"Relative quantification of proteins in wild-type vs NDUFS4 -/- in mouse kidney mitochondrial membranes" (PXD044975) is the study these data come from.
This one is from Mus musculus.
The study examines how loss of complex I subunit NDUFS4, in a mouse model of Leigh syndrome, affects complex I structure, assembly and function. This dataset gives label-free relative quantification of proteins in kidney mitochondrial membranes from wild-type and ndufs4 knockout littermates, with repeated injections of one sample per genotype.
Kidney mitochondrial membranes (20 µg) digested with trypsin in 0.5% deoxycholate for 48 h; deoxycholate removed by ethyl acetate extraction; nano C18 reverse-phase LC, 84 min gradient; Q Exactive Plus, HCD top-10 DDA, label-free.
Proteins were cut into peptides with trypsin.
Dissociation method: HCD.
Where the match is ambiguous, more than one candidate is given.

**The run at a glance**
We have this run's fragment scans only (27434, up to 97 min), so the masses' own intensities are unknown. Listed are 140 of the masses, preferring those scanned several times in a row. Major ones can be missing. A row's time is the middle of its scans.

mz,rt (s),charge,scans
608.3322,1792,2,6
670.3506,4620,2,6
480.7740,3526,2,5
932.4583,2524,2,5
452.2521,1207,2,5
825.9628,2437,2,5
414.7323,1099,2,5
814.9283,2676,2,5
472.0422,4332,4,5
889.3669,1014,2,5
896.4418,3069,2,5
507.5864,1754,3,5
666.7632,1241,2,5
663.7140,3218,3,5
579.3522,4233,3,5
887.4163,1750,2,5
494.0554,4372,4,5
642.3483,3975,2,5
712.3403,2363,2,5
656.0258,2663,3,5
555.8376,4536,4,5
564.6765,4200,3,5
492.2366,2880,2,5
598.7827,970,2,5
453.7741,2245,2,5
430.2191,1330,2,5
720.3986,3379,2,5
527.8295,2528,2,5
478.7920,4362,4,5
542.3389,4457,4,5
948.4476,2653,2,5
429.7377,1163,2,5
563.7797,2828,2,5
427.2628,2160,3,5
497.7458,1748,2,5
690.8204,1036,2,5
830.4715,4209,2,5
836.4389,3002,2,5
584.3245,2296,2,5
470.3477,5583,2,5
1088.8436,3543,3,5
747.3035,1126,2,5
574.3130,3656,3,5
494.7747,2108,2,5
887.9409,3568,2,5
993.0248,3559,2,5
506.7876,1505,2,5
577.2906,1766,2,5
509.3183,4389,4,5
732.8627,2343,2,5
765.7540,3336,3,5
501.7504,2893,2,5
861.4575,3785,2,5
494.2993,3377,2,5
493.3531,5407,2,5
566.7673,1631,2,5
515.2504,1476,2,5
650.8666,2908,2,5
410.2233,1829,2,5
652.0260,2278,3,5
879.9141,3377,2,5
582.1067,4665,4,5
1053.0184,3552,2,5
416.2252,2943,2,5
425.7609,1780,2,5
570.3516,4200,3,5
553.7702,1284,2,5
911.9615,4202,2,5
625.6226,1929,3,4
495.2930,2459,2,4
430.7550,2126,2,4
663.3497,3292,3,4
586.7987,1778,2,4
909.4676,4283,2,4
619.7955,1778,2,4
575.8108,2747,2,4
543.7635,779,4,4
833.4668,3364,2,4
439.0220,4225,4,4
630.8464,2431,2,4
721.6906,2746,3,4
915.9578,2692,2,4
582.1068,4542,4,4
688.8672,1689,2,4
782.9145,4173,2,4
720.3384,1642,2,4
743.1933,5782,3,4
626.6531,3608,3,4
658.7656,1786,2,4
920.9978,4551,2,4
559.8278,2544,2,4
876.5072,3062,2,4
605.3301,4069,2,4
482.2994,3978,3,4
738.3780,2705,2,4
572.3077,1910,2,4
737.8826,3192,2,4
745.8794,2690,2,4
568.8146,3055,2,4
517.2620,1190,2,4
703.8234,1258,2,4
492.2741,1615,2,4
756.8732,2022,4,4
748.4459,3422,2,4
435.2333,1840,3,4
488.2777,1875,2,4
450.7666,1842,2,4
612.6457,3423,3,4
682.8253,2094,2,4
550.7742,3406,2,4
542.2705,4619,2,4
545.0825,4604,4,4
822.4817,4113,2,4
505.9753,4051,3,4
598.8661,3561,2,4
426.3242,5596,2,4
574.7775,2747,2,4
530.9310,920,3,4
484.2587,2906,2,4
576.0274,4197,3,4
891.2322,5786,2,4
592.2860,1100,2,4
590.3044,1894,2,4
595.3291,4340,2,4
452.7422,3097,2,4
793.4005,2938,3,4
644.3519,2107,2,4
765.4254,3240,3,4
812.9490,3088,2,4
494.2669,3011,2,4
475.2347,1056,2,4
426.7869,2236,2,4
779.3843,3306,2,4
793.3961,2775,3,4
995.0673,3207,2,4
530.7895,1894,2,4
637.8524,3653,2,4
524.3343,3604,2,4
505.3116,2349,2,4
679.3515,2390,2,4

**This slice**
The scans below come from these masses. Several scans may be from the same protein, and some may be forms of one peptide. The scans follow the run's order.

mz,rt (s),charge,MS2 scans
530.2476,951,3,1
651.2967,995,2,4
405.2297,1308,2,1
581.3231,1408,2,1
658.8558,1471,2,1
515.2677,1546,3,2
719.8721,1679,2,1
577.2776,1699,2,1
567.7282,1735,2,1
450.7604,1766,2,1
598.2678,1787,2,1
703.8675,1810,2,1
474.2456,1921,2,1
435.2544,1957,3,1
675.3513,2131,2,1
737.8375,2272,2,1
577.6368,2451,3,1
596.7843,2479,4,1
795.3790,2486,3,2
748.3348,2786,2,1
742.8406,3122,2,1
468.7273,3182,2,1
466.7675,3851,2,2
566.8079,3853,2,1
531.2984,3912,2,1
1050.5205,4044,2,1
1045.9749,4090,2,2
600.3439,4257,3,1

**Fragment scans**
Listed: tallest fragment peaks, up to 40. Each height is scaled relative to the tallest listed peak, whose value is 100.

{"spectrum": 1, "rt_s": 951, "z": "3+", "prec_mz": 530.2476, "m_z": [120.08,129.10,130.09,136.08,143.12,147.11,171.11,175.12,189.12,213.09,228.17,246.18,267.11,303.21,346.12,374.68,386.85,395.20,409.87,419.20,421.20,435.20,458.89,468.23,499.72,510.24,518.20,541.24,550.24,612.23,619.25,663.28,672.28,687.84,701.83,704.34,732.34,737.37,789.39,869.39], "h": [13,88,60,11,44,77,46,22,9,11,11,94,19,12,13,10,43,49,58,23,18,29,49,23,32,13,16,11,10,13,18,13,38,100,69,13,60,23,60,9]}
Matches: {"MRDDTLHETEDVK": "secure, 99%"}
Fragment ions: 129.10 [y1-H2O]; 130.09 [y1-NH3]; 147.11 [y1]; 228.17 [y2-H2O]; 246.18 [y2]; 346.12 [internal TED]; 435.20 [b7(2+)]; 499.72 [b8(2+)]; 518.20 [b4]; 541.24 [b9-H2O(2+)]; 550.24 [b9(2+)]; 619.25 [b5]; 663.28 [b11-H2O(2+)]; 672.28 [b11(2+)]; 704.34 [a6]; 732.34 [b6]; 869.39 [b7]

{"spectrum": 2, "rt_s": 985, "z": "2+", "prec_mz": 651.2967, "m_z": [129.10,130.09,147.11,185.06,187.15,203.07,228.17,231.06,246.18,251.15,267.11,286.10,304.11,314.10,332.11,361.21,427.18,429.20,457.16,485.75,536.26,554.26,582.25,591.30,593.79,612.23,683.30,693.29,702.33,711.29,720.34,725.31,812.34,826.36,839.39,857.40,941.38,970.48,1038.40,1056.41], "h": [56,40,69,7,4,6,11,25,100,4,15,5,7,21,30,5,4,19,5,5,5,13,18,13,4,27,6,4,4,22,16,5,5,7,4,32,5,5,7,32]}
Relative to scan 1, this peptide measures about 287.14 Da lighter. The peaks in common include that scan's y1 and y2. Shifted by that mass: scan 1's b4 to 231.06 (b2 here), b5 to 332.11 (b3 here), b7 to 582.25 (b5 here).
Matches: {"DDTLHETEDVK": "secure, 99%"}
Fragment ions: 129.10 [y1-H2O]; 130.09 [y1-NH3]; 147.11 [y1]; 203.07 [a2]; 228.17 [y2-H2O]; 231.06 [b2]; 246.18 [y2]; 251.15 [internal LH]; 267.11 [internal HE]; 304.11 [a3]; 314.10 [b3-H2O]; 332.11 [b3]; 361.21 [y3]; 427.18 [b4-H2O]; 429.20 [y7(2+)]; 485.75 [y8(2+)]; 554.26 [a5]; 582.25 [b5]; 591.30 [y5]; 593.79 [y10(2+)]; 683.30 [a6]; 693.29 [b6-H2O]; 702.33 [y6-H2O]; 711.29 [b6]; 720.34 [y6]; 812.34 [b7]; 839.39 [y7-H2O]; 857.40 [y7]; 941.38 [b8]; 970.48 [y8]; 1038.40 [b9-H2O]; 1056.41 [b9]

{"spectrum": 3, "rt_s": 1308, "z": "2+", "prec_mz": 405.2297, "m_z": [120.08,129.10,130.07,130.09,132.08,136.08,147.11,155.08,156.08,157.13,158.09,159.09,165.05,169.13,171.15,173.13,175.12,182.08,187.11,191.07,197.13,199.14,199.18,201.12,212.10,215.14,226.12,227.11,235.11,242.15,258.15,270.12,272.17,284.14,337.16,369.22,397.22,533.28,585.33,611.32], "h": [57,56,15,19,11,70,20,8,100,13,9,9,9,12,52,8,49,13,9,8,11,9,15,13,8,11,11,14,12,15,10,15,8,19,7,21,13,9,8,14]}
Matches: {"VVDVIGAH": "secure, 99%"}
Fragment ions: 156.08 [y1]; 171.15 [a2]; 199.14 [b2]; 227.11 [y2]; 242.15 [internal IGA]; 284.14 [y3]; 397.22 [y4]; 611.32 [y6]

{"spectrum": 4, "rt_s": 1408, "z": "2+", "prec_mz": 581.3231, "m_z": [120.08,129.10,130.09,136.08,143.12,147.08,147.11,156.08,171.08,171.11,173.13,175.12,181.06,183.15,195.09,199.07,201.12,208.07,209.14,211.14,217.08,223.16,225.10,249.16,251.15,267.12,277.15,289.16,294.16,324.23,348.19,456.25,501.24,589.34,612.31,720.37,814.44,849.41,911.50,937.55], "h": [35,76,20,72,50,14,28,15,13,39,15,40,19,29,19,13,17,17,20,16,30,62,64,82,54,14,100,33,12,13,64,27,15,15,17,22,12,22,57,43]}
Matches: {"SHPLLIPDNR": "favoured, 70%"}
Fragment ions: 175.12 [y1]; 225.10 [b2]; 289.16 [y2]; 294.16 [a3]; 501.24 [y4]; 937.55 [y8]

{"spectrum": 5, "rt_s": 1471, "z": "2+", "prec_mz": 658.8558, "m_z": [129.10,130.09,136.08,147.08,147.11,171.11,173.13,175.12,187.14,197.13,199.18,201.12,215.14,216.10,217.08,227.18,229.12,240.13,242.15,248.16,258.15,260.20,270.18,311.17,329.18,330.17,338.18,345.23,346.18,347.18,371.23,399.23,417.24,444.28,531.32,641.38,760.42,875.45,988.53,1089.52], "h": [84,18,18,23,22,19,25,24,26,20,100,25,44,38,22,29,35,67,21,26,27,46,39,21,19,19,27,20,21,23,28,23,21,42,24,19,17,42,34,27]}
Matches: {"ISQLDTQSPVTK": "secure, 99%"}
Fragment ions: 129.10 [y1-H2O]; 130.09 [y1-NH3]; 147.11 [y1]; 173.13 [a2]; 201.12 [b2]; 248.16 [y2]; 311.17 [b3-H2O]; 329.18 [b3]; 330.17 [internal LDT]; 444.28 [y4]; 531.32 [y5]; 760.42 [y7]; 875.45 [y8]; 988.53 [y9]

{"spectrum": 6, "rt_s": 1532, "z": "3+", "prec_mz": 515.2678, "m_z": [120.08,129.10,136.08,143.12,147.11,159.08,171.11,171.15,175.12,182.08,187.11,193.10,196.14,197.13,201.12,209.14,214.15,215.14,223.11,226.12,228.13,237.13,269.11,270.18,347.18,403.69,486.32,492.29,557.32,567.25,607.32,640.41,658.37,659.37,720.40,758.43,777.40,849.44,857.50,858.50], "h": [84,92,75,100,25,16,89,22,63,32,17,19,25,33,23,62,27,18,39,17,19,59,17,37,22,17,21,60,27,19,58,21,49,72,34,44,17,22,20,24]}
Matches: {"HVQSDKEIDAFVR": "secure, 99%"}
Fragment ions: 120.08 [F immonium]; 175.12 [y1]; 209.14 [a2]; 237.13 [b2]; 347.18 [b3-H2O]; 403.69 [b7-H2O(2+)]; 492.29 [y4]; 567.25 [b5]; 607.32 [y5]; 720.40 [y6]; 849.44 [y7]

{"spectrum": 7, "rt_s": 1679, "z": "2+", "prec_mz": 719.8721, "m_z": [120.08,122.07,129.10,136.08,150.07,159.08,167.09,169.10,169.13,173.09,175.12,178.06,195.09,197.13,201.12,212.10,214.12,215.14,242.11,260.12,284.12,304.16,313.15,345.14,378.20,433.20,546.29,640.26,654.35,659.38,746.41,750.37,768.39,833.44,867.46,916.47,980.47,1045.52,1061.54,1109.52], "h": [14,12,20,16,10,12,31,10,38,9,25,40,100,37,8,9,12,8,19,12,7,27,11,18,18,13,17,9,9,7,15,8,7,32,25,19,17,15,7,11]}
Matches: unidentified

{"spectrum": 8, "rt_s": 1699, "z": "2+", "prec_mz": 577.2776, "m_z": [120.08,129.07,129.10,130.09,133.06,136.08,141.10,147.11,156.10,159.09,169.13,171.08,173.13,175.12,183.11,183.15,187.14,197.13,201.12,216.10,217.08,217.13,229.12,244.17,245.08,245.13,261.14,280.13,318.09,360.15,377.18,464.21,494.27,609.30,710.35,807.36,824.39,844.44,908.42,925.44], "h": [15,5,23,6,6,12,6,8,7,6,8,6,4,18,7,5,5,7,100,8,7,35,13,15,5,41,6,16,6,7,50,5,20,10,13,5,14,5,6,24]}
Matches: {"DITNTDTFAR": "secure, 99%"}
Fragment ions: 120.08 [F immonium]; 175.12 [y1]; 201.12 [a2]; 216.10 [internal TN]; 217.08 [internal TD]; 229.12 [b2]; 494.27 [y4]; 609.30 [y5]; 710.35 [y6]; 807.36 [y7-NH3]; 824.39 [y7]; 925.44 [y8]

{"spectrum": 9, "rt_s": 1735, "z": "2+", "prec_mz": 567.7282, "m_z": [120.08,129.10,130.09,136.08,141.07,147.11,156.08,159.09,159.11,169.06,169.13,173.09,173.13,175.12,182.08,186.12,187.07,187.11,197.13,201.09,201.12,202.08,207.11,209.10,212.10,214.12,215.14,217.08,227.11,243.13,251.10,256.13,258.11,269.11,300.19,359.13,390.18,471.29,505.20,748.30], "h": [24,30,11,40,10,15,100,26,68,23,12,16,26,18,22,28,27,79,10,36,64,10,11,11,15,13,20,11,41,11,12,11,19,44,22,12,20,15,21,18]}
Matches: {"EGAEGWDYAH": "secure, 99%"}
Fragment ions: 136.08 [Y immonium]; 156.08 [y1]; 159.09 [W immonium]; 169.06 [b2-H2O]; 187.07 [b2]; 209.10 [y2-H2O]; 227.11 [y2]; 258.11 [b3]; 359.13 [internal GWD]; 390.18 [y3]; 505.20 [y4]; 748.30 [y6]

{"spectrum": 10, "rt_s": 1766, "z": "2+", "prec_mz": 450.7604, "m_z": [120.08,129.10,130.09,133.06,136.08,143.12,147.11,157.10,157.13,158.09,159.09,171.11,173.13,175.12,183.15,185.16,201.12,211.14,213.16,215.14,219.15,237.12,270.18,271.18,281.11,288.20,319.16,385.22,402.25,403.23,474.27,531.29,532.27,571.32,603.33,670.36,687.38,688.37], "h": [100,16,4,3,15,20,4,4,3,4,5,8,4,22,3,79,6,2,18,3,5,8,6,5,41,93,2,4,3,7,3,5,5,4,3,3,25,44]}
Matches: {"VIGVEN(deam)LR": "secure, 99%"}
Fragment ions: 129.10 [internal GV-CO]; 143.12 [internal IG-CO]; 157.10 [internal GV]; 158.09 [y1-NH3]; 171.11 [internal IG]; 175.12 [y1]; 185.16 [a2]; 213.16 [b2]; 270.18 [b3]; 271.18 [y2-NH3]; 288.20 [y2]; 385.22 [y3-H2O]; 403.23 [y3]; 532.27 [y4]; 688.37 [y6]

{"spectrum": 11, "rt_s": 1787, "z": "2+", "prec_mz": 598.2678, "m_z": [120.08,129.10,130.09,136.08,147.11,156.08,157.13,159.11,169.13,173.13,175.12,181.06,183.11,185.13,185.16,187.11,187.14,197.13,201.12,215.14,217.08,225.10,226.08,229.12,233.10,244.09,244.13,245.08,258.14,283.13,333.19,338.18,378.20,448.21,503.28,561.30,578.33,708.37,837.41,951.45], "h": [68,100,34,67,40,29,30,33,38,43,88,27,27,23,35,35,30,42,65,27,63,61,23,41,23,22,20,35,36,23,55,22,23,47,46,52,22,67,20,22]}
Matches: {"DENEFIDASR": "secure, 99%"}
Fragment ions: 120.08 [F immonium]; 175.12 [y1]; 217.08 [a2]; 245.08 [b2]; 333.19 [y3]; 448.21 [y4]; 561.30 [y5]; 708.37 [y6]; 837.41 [y7]; 951.45 [y8]

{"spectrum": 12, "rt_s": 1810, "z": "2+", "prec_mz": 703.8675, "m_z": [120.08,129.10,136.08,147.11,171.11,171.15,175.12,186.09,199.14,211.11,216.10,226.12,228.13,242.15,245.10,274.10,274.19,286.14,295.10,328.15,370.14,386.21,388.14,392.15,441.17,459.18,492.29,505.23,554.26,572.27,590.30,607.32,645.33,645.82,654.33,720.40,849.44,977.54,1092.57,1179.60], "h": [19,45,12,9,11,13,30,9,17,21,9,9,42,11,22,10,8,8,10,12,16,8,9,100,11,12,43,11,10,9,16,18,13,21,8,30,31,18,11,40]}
Against scan 6, this peptide measures about 137.06 Da lighter. Recurring here: that scan's y1, y4, y5, y6 and y7.
Matches: {"VQSDKEIDAFVR": "secure, 99%"}
Fragment ions: 120.08 [F immonium]; 175.12 [y1]; 211.11 [b2-NH3]; 216.10 [internal QS]; 228.13 [b2]; 274.19 [y2]; 492.29 [y4]; 590.30 [y10(2+)]; 607.32 [y5]; 645.33 [y11-H2O(2+)]; 645.82 [y11-NH3(2+)]; 654.33 [y11(2+)]; 720.40 [y6]; 849.44 [y7]; 977.54 [y8]; 1092.57 [y9]; 1179.60 [y10]

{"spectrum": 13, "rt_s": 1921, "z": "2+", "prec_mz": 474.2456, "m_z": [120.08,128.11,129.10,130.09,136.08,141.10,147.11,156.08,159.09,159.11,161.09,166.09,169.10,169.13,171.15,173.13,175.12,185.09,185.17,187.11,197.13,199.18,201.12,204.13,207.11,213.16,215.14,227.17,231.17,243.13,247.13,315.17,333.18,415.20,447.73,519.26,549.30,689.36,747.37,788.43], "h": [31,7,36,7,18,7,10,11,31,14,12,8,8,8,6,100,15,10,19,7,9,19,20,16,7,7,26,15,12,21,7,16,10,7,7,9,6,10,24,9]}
Matches: {"TVDLWEGK": "secure, 99%"}
Fragment ions: 129.10 [y1-H2O]; 130.09 [y1-NH3]; 147.11 [y1]; 159.09 [W immonium]; 173.13 [a2]; 187.11 [y2-NH3]; 201.12 [b2]; 204.13 [y2]; 315.17 [y3-H2O]; 333.18 [y3]; 415.20 [internal DLW]; 519.26 [y4]; 747.37 [y6]

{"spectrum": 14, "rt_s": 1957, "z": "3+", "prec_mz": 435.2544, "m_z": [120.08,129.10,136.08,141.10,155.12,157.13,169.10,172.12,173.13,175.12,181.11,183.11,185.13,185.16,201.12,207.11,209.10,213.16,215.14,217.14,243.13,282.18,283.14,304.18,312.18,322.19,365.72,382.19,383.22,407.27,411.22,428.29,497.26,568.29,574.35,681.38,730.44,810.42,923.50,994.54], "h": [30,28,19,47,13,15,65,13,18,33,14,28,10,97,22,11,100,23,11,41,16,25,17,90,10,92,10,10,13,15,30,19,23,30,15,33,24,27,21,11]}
Matches: {"IVPALEIANAHR": "secure, 99%"}
Fragment ions: 175.12 [y1]; 185.16 [a2]; 213.16 [b2]; 282.18 [internal PAL]; 312.18 [y2]; 383.22 [y3]; 411.22 [internal PALE]; 497.26 [y4]; 568.29 [y5]; 681.38 [y6]; 810.42 [y7]; 923.50 [y8]; 994.54 [y9]

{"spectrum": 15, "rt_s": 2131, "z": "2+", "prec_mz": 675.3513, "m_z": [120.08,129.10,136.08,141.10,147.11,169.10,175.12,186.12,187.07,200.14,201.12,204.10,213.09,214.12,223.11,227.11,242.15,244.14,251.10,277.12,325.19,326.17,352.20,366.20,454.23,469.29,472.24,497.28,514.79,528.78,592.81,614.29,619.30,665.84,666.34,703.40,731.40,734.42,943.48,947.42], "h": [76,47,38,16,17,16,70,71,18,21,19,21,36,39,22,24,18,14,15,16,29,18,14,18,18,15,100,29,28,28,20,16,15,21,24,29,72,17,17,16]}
Matches: {"SRPGVPHPDIQF": "secure, 99%"}
Fragment ions: 120.08 [F immonium]; 227.11 [b2-NH3]; 244.14 [b2]; 277.12 [y2-NH3]; 326.17 [internal PDI]; 366.20 [b7(2+)]; 454.23 [internal PDIQ]; 469.29 [a5]; 472.24 [b9(2+)]; 497.28 [b5]; 528.78 [b10(2+)]; 592.81 [b11(2+)]; 666.34 [precursor-H2O(2+)]; 703.40 [a7]; 731.40 [b7]; 943.48 [b9]

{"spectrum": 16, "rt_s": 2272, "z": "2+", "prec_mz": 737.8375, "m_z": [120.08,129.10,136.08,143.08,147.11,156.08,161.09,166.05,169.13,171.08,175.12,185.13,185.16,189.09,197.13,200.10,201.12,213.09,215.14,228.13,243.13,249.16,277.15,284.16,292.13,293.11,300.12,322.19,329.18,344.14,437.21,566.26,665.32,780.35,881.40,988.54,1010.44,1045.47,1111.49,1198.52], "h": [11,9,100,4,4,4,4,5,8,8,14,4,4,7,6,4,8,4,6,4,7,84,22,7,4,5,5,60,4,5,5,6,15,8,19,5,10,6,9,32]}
Matches: {"YLSTETDVEDFR": "secure, 99%"}
Fragment ions: 120.08 [F immonium]; 136.08 [Y immonium]; 161.09 [internal ST-CO]; 171.08 [internal ST-H2O]; 175.12 [y1]; 189.09 [internal ST]; 201.12 [internal LS]; 249.16 [a2]; 277.15 [b2]; 322.19 [y2]; 344.14 [internal DVE]; 437.21 [y3]; 566.26 [y4]; 665.32 [y5]; 780.35 [y6]; 881.40 [y7]; 1010.44 [y8]; 1111.49 [y9]; 1198.52 [y10]

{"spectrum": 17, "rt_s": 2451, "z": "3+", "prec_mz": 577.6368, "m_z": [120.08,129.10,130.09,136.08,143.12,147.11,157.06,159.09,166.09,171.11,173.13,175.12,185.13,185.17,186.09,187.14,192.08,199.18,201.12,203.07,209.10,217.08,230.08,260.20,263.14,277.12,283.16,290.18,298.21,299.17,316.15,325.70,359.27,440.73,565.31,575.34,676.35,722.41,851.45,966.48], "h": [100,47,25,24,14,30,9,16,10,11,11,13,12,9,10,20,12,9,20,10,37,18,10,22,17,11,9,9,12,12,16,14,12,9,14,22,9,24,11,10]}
Matches: {"AHKLDISDEFSEVIK": "secure, 99%"}
Fragment ions: 120.08 [F immonium]; 129.10 [y1-H2O]; 130.09 [y1-NH3]; 147.11 [y1]; 173.13 [internal IS-CO]; 201.12 [internal IS]; 203.07 [internal SD]; 209.10 [b2]; 217.08 [internal SE]; 260.20 [y2]; 277.12 [internal EF]; 283.16 [b5(2+)]; 316.15 [internal DIS]; 359.27 [y3]; 440.73 [b8(2+)]; 565.31 [b5]; 575.34 [y5]; 722.41 [y6]; 851.45 [y7]; 966.48 [y8]

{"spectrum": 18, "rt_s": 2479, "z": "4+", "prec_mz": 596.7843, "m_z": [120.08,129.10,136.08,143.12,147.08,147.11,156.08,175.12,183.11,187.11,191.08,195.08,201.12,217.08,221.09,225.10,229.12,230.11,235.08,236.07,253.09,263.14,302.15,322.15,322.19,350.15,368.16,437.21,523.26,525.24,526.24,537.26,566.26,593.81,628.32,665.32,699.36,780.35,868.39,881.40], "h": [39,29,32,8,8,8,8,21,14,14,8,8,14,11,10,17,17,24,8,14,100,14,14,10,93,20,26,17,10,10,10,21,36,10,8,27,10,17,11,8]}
Against scan 16, the neutral mass is about 909.45 Da heavier. Recurring here: scan 16's y1, y2, y3, y4, y5, y6 and y7.
Matches: {"DHPVIHPNYLSTETDVEDFR": "secure, 99%"}
Fragment ions: 120.08 [F immonium]; 136.08 [Y immonium]; 175.12 [y1]; 183.11 [internal LS-H2O]; 201.12 [internal LS]; 217.08 [internal TD]; 225.10 [a2]; 229.12 [internal VE]; 235.08 [b2-H2O]; 253.09 [b2]; 322.15 [a3]; 322.19 [y2]; 350.15 [b3]; 437.21 [y3]; 537.26 [b9(2+)]; 566.26 [y4]; 593.81 [b10(2+)]; 628.32 [b11-H2O(2+)]; 665.32 [y5]; 699.36 [b6]; 780.35 [y6]; 881.40 [y7]

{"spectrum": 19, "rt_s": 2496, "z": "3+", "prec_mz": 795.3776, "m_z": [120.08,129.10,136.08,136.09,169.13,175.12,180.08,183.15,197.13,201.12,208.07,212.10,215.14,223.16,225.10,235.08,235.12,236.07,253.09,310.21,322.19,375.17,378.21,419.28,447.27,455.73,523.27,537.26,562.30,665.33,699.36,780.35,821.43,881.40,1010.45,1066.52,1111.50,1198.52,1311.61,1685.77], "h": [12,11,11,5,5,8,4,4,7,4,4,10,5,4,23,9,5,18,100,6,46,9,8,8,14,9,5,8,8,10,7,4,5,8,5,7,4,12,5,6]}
Same neutral mass as scan 18, at another charge and at about the same time. Recurring here: scan 18's b2, b6, b9(2+), y1, y2, y5, y6 and y7.
Matches: {"DHPVIHPNYLSTETDVEDFR": "secure, 99%"}
Fragment ions: 120.08 [F immonium]; 136.08 [Y immonium]; 169.13 [internal PV-CO]; 175.12 [y1]; 197.13 [internal PV]; 201.12 [internal LS]; 212.10 [internal PN]; 225.10 [a2]; 235.08 [b2-H2O]; 235.12 [internal HP]; 253.09 [b2]; 310.21 [internal PVI]; 322.19 [y2]; 375.17 [internal PNY]; 447.27 [internal HPVI]; 455.73 [b8(2+)]; 537.26 [b9(2+)]; 562.30 [b5]; 665.33 [y5]; 699.36 [b6]; 780.35 [y6]; 881.40 [y7]; 1010.45 [y8]; 1066.52 [y18(2+)]; 1111.50 [y9]; 1198.52 [y10]; 1311.61 [y11]; 1685.77 [y14]

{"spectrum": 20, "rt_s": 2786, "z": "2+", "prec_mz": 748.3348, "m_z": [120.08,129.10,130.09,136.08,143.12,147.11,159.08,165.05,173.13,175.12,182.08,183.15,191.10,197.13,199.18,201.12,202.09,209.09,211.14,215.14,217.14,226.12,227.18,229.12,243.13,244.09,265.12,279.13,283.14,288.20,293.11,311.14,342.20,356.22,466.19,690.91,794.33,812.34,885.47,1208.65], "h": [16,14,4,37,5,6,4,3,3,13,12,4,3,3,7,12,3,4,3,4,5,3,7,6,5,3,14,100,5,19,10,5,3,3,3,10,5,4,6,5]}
Matches: {"YEEDKFYLEPY": "uncertain, 60%"}
Fragment ions: 120.08 [F immonium]; 136.08 [Y immonium]; 182.08 [y1]; 215.14 [internal LE-CO]; 243.13 [internal LE]; 265.12 [a2]; 279.13 [y2]; 283.14 [internal FY-CO]; 293.11 [b2]; 311.14 [internal FY]; 794.33 [b6-H2O]; 812.34 [b6]

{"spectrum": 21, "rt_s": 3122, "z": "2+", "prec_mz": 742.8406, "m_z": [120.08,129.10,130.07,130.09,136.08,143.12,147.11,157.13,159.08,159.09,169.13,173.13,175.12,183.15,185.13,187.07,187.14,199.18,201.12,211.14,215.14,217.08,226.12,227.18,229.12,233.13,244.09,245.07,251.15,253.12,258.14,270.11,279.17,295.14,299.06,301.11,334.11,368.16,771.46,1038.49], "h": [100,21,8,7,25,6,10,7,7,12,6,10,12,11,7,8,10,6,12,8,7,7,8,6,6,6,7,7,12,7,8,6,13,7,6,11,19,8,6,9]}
Matches: {"DAM(ox)LGDFVNMVEK": "favoured, 70%"}
Fragment ions: 120.08 [F immonium]; 129.10 [y1-H2O]; 130.09 [y1-NH3]; 147.11 [y1]; 159.08 [a2]; 187.07 [b2]; 258.14 [y2-H2O]; 270.11 [b3-CH4SO]; 334.11 [b3]; 1038.49 [y9]

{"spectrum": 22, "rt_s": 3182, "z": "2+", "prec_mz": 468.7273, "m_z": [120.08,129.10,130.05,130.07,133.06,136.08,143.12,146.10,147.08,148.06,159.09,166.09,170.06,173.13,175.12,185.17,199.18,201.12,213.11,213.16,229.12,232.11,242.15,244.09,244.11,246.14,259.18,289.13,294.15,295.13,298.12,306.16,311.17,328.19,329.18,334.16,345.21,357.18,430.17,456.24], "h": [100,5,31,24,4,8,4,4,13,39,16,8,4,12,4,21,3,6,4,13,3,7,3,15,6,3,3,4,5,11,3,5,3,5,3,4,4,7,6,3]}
Matches: {"VLDQWFE": "probable, 95%"}
Fragment ions: 120.08 [F immonium]; 130.05 [y1-H2O]; 148.06 [y1]; 159.09 [W immonium]; 185.17 [a2]; 201.12 [internal LD-CO]; 213.16 [b2]; 229.12 [internal LD]; 244.09 [internal DQ]; 295.13 [y2]; 306.16 [internal WF-CO]; 328.19 [b3]; 334.16 [internal WF]; 357.18 [internal LDQ]; 430.17 [internal DQW]; 456.24 [b4]

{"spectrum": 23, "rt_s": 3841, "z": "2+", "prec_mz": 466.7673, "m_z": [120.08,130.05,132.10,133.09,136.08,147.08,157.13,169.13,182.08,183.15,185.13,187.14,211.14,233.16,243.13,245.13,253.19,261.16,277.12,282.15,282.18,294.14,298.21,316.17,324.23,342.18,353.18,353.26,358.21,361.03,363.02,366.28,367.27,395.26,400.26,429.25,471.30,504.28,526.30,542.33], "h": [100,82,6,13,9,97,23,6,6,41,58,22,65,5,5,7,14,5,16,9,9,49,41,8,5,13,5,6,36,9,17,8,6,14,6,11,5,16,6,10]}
Matches: {"IALMPLFQ": "secure, 99%"}
Fragment ions: 120.08 [F immonium]; 130.05 [y1-NH3]; 147.08 [y1]; 157.13 [a2]; 183.15 [internal PL-CO]; 185.13 [b2]; 211.14 [internal PL]; 233.16 [internal LF-CO]; 245.13 [internal LM]; 261.16 [internal LF]; 277.12 [y2-NH3]; 294.14 [y2]; 298.21 [b3]; 316.17 [internal ALM]; 342.18 [internal LMP]; 358.21 [internal PLF]; 504.28 [y4]; 526.30 [b5]

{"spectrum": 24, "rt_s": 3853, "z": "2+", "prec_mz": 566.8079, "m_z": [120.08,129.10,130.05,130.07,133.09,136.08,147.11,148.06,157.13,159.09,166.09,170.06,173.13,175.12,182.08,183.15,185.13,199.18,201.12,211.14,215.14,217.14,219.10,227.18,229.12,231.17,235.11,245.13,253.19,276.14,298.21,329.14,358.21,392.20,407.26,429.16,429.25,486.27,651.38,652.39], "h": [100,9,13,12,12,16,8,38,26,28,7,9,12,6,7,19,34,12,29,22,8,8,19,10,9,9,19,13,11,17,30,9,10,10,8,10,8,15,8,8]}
Matches: {"IALMPLFQAE": "secure, 99%"}
Fragment ions: 120.08 [F immonium]; 130.05 [y1-H2O]; 148.06 [y1]; 157.13 [a2]; 183.15 [internal PL-CO]; 185.13 [b2]; 211.14 [internal PL]; 219.10 [y2]; 276.14 [internal FQ]; 298.21 [b3]; 329.14 [y3-H2O]; 358.21 [internal PLF]; 429.25 [b4]; 486.27 [internal PLFQ]

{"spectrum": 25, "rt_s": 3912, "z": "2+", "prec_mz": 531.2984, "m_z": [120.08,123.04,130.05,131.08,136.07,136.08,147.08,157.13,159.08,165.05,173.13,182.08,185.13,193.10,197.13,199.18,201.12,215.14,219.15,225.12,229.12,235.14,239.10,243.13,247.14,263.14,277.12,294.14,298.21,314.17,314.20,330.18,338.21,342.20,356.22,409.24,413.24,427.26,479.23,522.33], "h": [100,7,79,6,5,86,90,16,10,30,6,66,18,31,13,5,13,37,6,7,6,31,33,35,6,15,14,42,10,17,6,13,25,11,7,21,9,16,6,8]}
Matches: {"ELLALEVFQ": "secure, 99%"}
Fragment ions: 120.08 [F immonium]; 130.05 [y1-NH3]; 147.08 [y1]; 157.13 [internal LA-CO]; 185.13 [internal LA]; 201.12 [internal EV-CO]; 215.14 [a2]; 219.15 [internal VF-CO]; 225.12 [b2-H2O]; 229.12 [internal EV]; 243.13 [b2]; 247.14 [internal VF]; 277.12 [y2-NH3]; 294.14 [y2]; 298.21 [internal LLA]; 314.17 [internal ALE]; 338.21 [b3-H2O]; 342.20 [internal LEV]; 356.22 [b3]; 409.24 [b4-H2O]; 413.24 [internal ALEV]; 427.26 [b4]; 522.33 [b5-H2O]

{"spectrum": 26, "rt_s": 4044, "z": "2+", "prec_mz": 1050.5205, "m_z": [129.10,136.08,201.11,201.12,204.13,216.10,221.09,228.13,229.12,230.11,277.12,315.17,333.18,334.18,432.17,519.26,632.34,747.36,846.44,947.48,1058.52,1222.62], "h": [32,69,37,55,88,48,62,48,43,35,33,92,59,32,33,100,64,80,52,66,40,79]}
Compared with scan 13, the neutral mass is about 1152.55 Da heavier. Shared peaks include that scan's y2, y3, y4 and y6.
Matches: {"YGINTTDIFQTVDLWEGK": "secure, 99%"}
Fragment ions: 129.10 [y1-H2O]; 136.08 [Y immonium]; 201.12 [internal TV]; 204.13 [y2]; 216.10 [internal NT]; 221.09 [b2]; 228.13 [internal IN]; 229.12 [internal DI]; 230.11 [internal QT]; 315.17 [y3-H2O]; 333.18 [y3]; 334.18 [b3]; 432.17 [internal NTTD]; 519.26 [y4]; 632.34 [y5]; 747.36 [y6]; 846.44 [y7]; 947.48 [y8]; 1058.52 [y9-NH3]; 1222.62 [y10]

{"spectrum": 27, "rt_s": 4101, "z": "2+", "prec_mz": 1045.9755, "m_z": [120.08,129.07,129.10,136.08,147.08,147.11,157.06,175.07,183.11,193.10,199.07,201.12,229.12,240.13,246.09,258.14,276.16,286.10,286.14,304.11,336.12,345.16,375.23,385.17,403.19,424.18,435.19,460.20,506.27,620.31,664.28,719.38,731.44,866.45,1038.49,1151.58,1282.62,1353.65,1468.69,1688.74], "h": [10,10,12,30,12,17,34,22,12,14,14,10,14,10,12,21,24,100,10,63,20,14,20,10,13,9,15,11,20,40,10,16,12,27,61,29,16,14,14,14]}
Matches: {"SSEVGYDAMLGDFVNMVEK": "secure, 99%"}
Fragment ions: 120.08 [F immonium]; 129.10 [y1-H2O]; 136.08 [Y immonium]; 147.08 [a2]; 147.11 [y1]; 157.06 [b2-H2O]; 175.07 [b2]; 201.12 [internal EV-CO]; 229.12 [internal EV]; 246.09 [internal NM]; 258.14 [y2-H2O]; 276.16 [y2]; 286.10 [b3-H2O]; 286.14 [internal EVG]; 304.11 [b3]; 336.12 [internal GYD]; 345.16 [internal VNM]; 375.23 [y3]; 385.17 [b4-H2O]; 403.19 [b4]; 435.19 [internal VGYD]; 460.20 [b5]; 506.27 [y4]; 620.31 [y5]; 719.38 [y6]; 866.45 [y7]; 1038.49 [y9]; 1151.58 [y10]; 1282.62 [y11]; 1353.65 [y12]; 1468.69 [y13]

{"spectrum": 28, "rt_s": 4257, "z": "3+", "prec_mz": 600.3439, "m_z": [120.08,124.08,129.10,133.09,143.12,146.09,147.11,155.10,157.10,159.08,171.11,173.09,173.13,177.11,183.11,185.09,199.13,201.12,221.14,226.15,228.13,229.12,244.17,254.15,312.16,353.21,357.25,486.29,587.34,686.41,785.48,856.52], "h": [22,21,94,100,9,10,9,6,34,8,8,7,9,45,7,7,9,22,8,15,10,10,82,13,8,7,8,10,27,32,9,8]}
Matches: {"GVASLLTTAEAVVTEIPK": "secure, 99%"}
Fragment ions: 129.10 [a2]; 143.12 [internal VA-CO]; 147.11 [y1]; 157.10 [b2]; 159.08 [internal AS]; 171.11 [internal VA]; 173.09 [internal TA]; 173.13 [internal SL-CO]; 183.11 [internal SL-H2O]; 201.12 [internal SL]; 226.15 [y2-H2O]; 228.13 [b3]; 244.17 [y2]; 357.25 [y3]; 486.29 [y4]; 587.34 [y5]; 686.41 [y6]; 785.48 [y7]; 856.52 [y8]

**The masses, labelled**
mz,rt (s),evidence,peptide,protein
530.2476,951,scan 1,MRDDTLHETEDVK,Uqcrb
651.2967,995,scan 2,DDTLHETEDVK,Uqcrb
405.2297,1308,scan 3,VVDVIGAH,Galc
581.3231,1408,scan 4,SHPLLIPDNR (uncertain),"Ehd1 (or a close relative), if the peptide is right"
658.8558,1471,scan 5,ISQLDTQSPVTK,Pyroxd2
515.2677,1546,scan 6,HVQSDKEIDAFVR,Chdh
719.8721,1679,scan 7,unknown,-
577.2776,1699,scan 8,DITNTDTFAR,Rab5c
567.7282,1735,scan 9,EGAEGWDYAH,Chdh
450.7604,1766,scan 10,VIGVEN(deam)LR,Chdh
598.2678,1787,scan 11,DENEFIDASR,Ctnna1
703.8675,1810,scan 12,VQSDKEIDAFVR,Chdh
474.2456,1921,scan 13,TVDLWEGK,Tagln2 (or a close relative)
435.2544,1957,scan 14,IVPALEIANAHR,Hspd1
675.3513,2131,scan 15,SRPGVPHPDIQF,Chdh
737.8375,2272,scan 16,YLSTETDVEDFR,Chdh
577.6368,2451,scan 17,AHKLDISDEFSEVIK,Ehd1 (or a close relative)
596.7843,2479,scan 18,DHPVIHPNYLSTETDVEDFR,Chdh
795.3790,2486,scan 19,DHPVIHPNYLSTETDVEDFR,Chdh
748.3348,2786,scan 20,YEEDKFYLEPY (uncertain),"Uqcrb, if the peptide is right"
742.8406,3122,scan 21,DAM(ox)LGDFVNMVEK (uncertain),"Hspd1, if the peptide is right"
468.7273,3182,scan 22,VLDQWFE,a variant or close relative of Pyroxd2
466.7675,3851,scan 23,IALMPLFQ,Ndufa13
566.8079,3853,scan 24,IALMPLFQAE,Ndufa13
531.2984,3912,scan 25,ELLALEVFQ,Gstz1
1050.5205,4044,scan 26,YGINTTDIFQTVDLWEGK,Tagln2
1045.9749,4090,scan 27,SSEVGYDAMLGDFVNMVEK,Hspd1
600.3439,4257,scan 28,GVASLLTTAEAVVTEIPK,Hspd1

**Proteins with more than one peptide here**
- Scans 1 and 2: 2 peptides of Cytochrome b-c1 complex subunit 7 (Uqcrb, Q9D855). These scans cover residues 33-45 of its 111 residues. Scan 20 may belong here too.
- Scans 5 and 22: 2 peptides of Pyridine nucleotide-disulfide oxidoreductase domain-containing protein 2 (Pyroxd2, Q3U4I7) or of its close relatives.
- Scans 6, 9, 10, 12, 15, 16, 18 and 19: 7 peptides of Choline dehydrogenase, mitochondrial (Chdh, Q8BJ64). These scans cover residues 155-164, 391-402, 446-465, 493-505 and 536-543 of its 596 residues.
- Scans 13 and 26: 2 peptides of Transgelin-2 (Tagln2, Q9WVA4). These scans cover residues 103-120 of its 199 residues. 1 of the peptides could also come from a close relative.
- Scans 14, 27 and 28: 3 peptides of 60 kDa heat shock protein, mitochondrial (Hspd1, P63038). These scans cover residues 257-268, 498-516 and 534-551 of its 573 residues. Scan 21 may belong here too.
- Scans 23 and 24: 2 peptides of NADH dehydrogenase [ubiquinone] 1 alpha subcomplex subunit 13 (Ndufa13, Q9ERS2). These scans cover residues 69-78 of its 144 residues.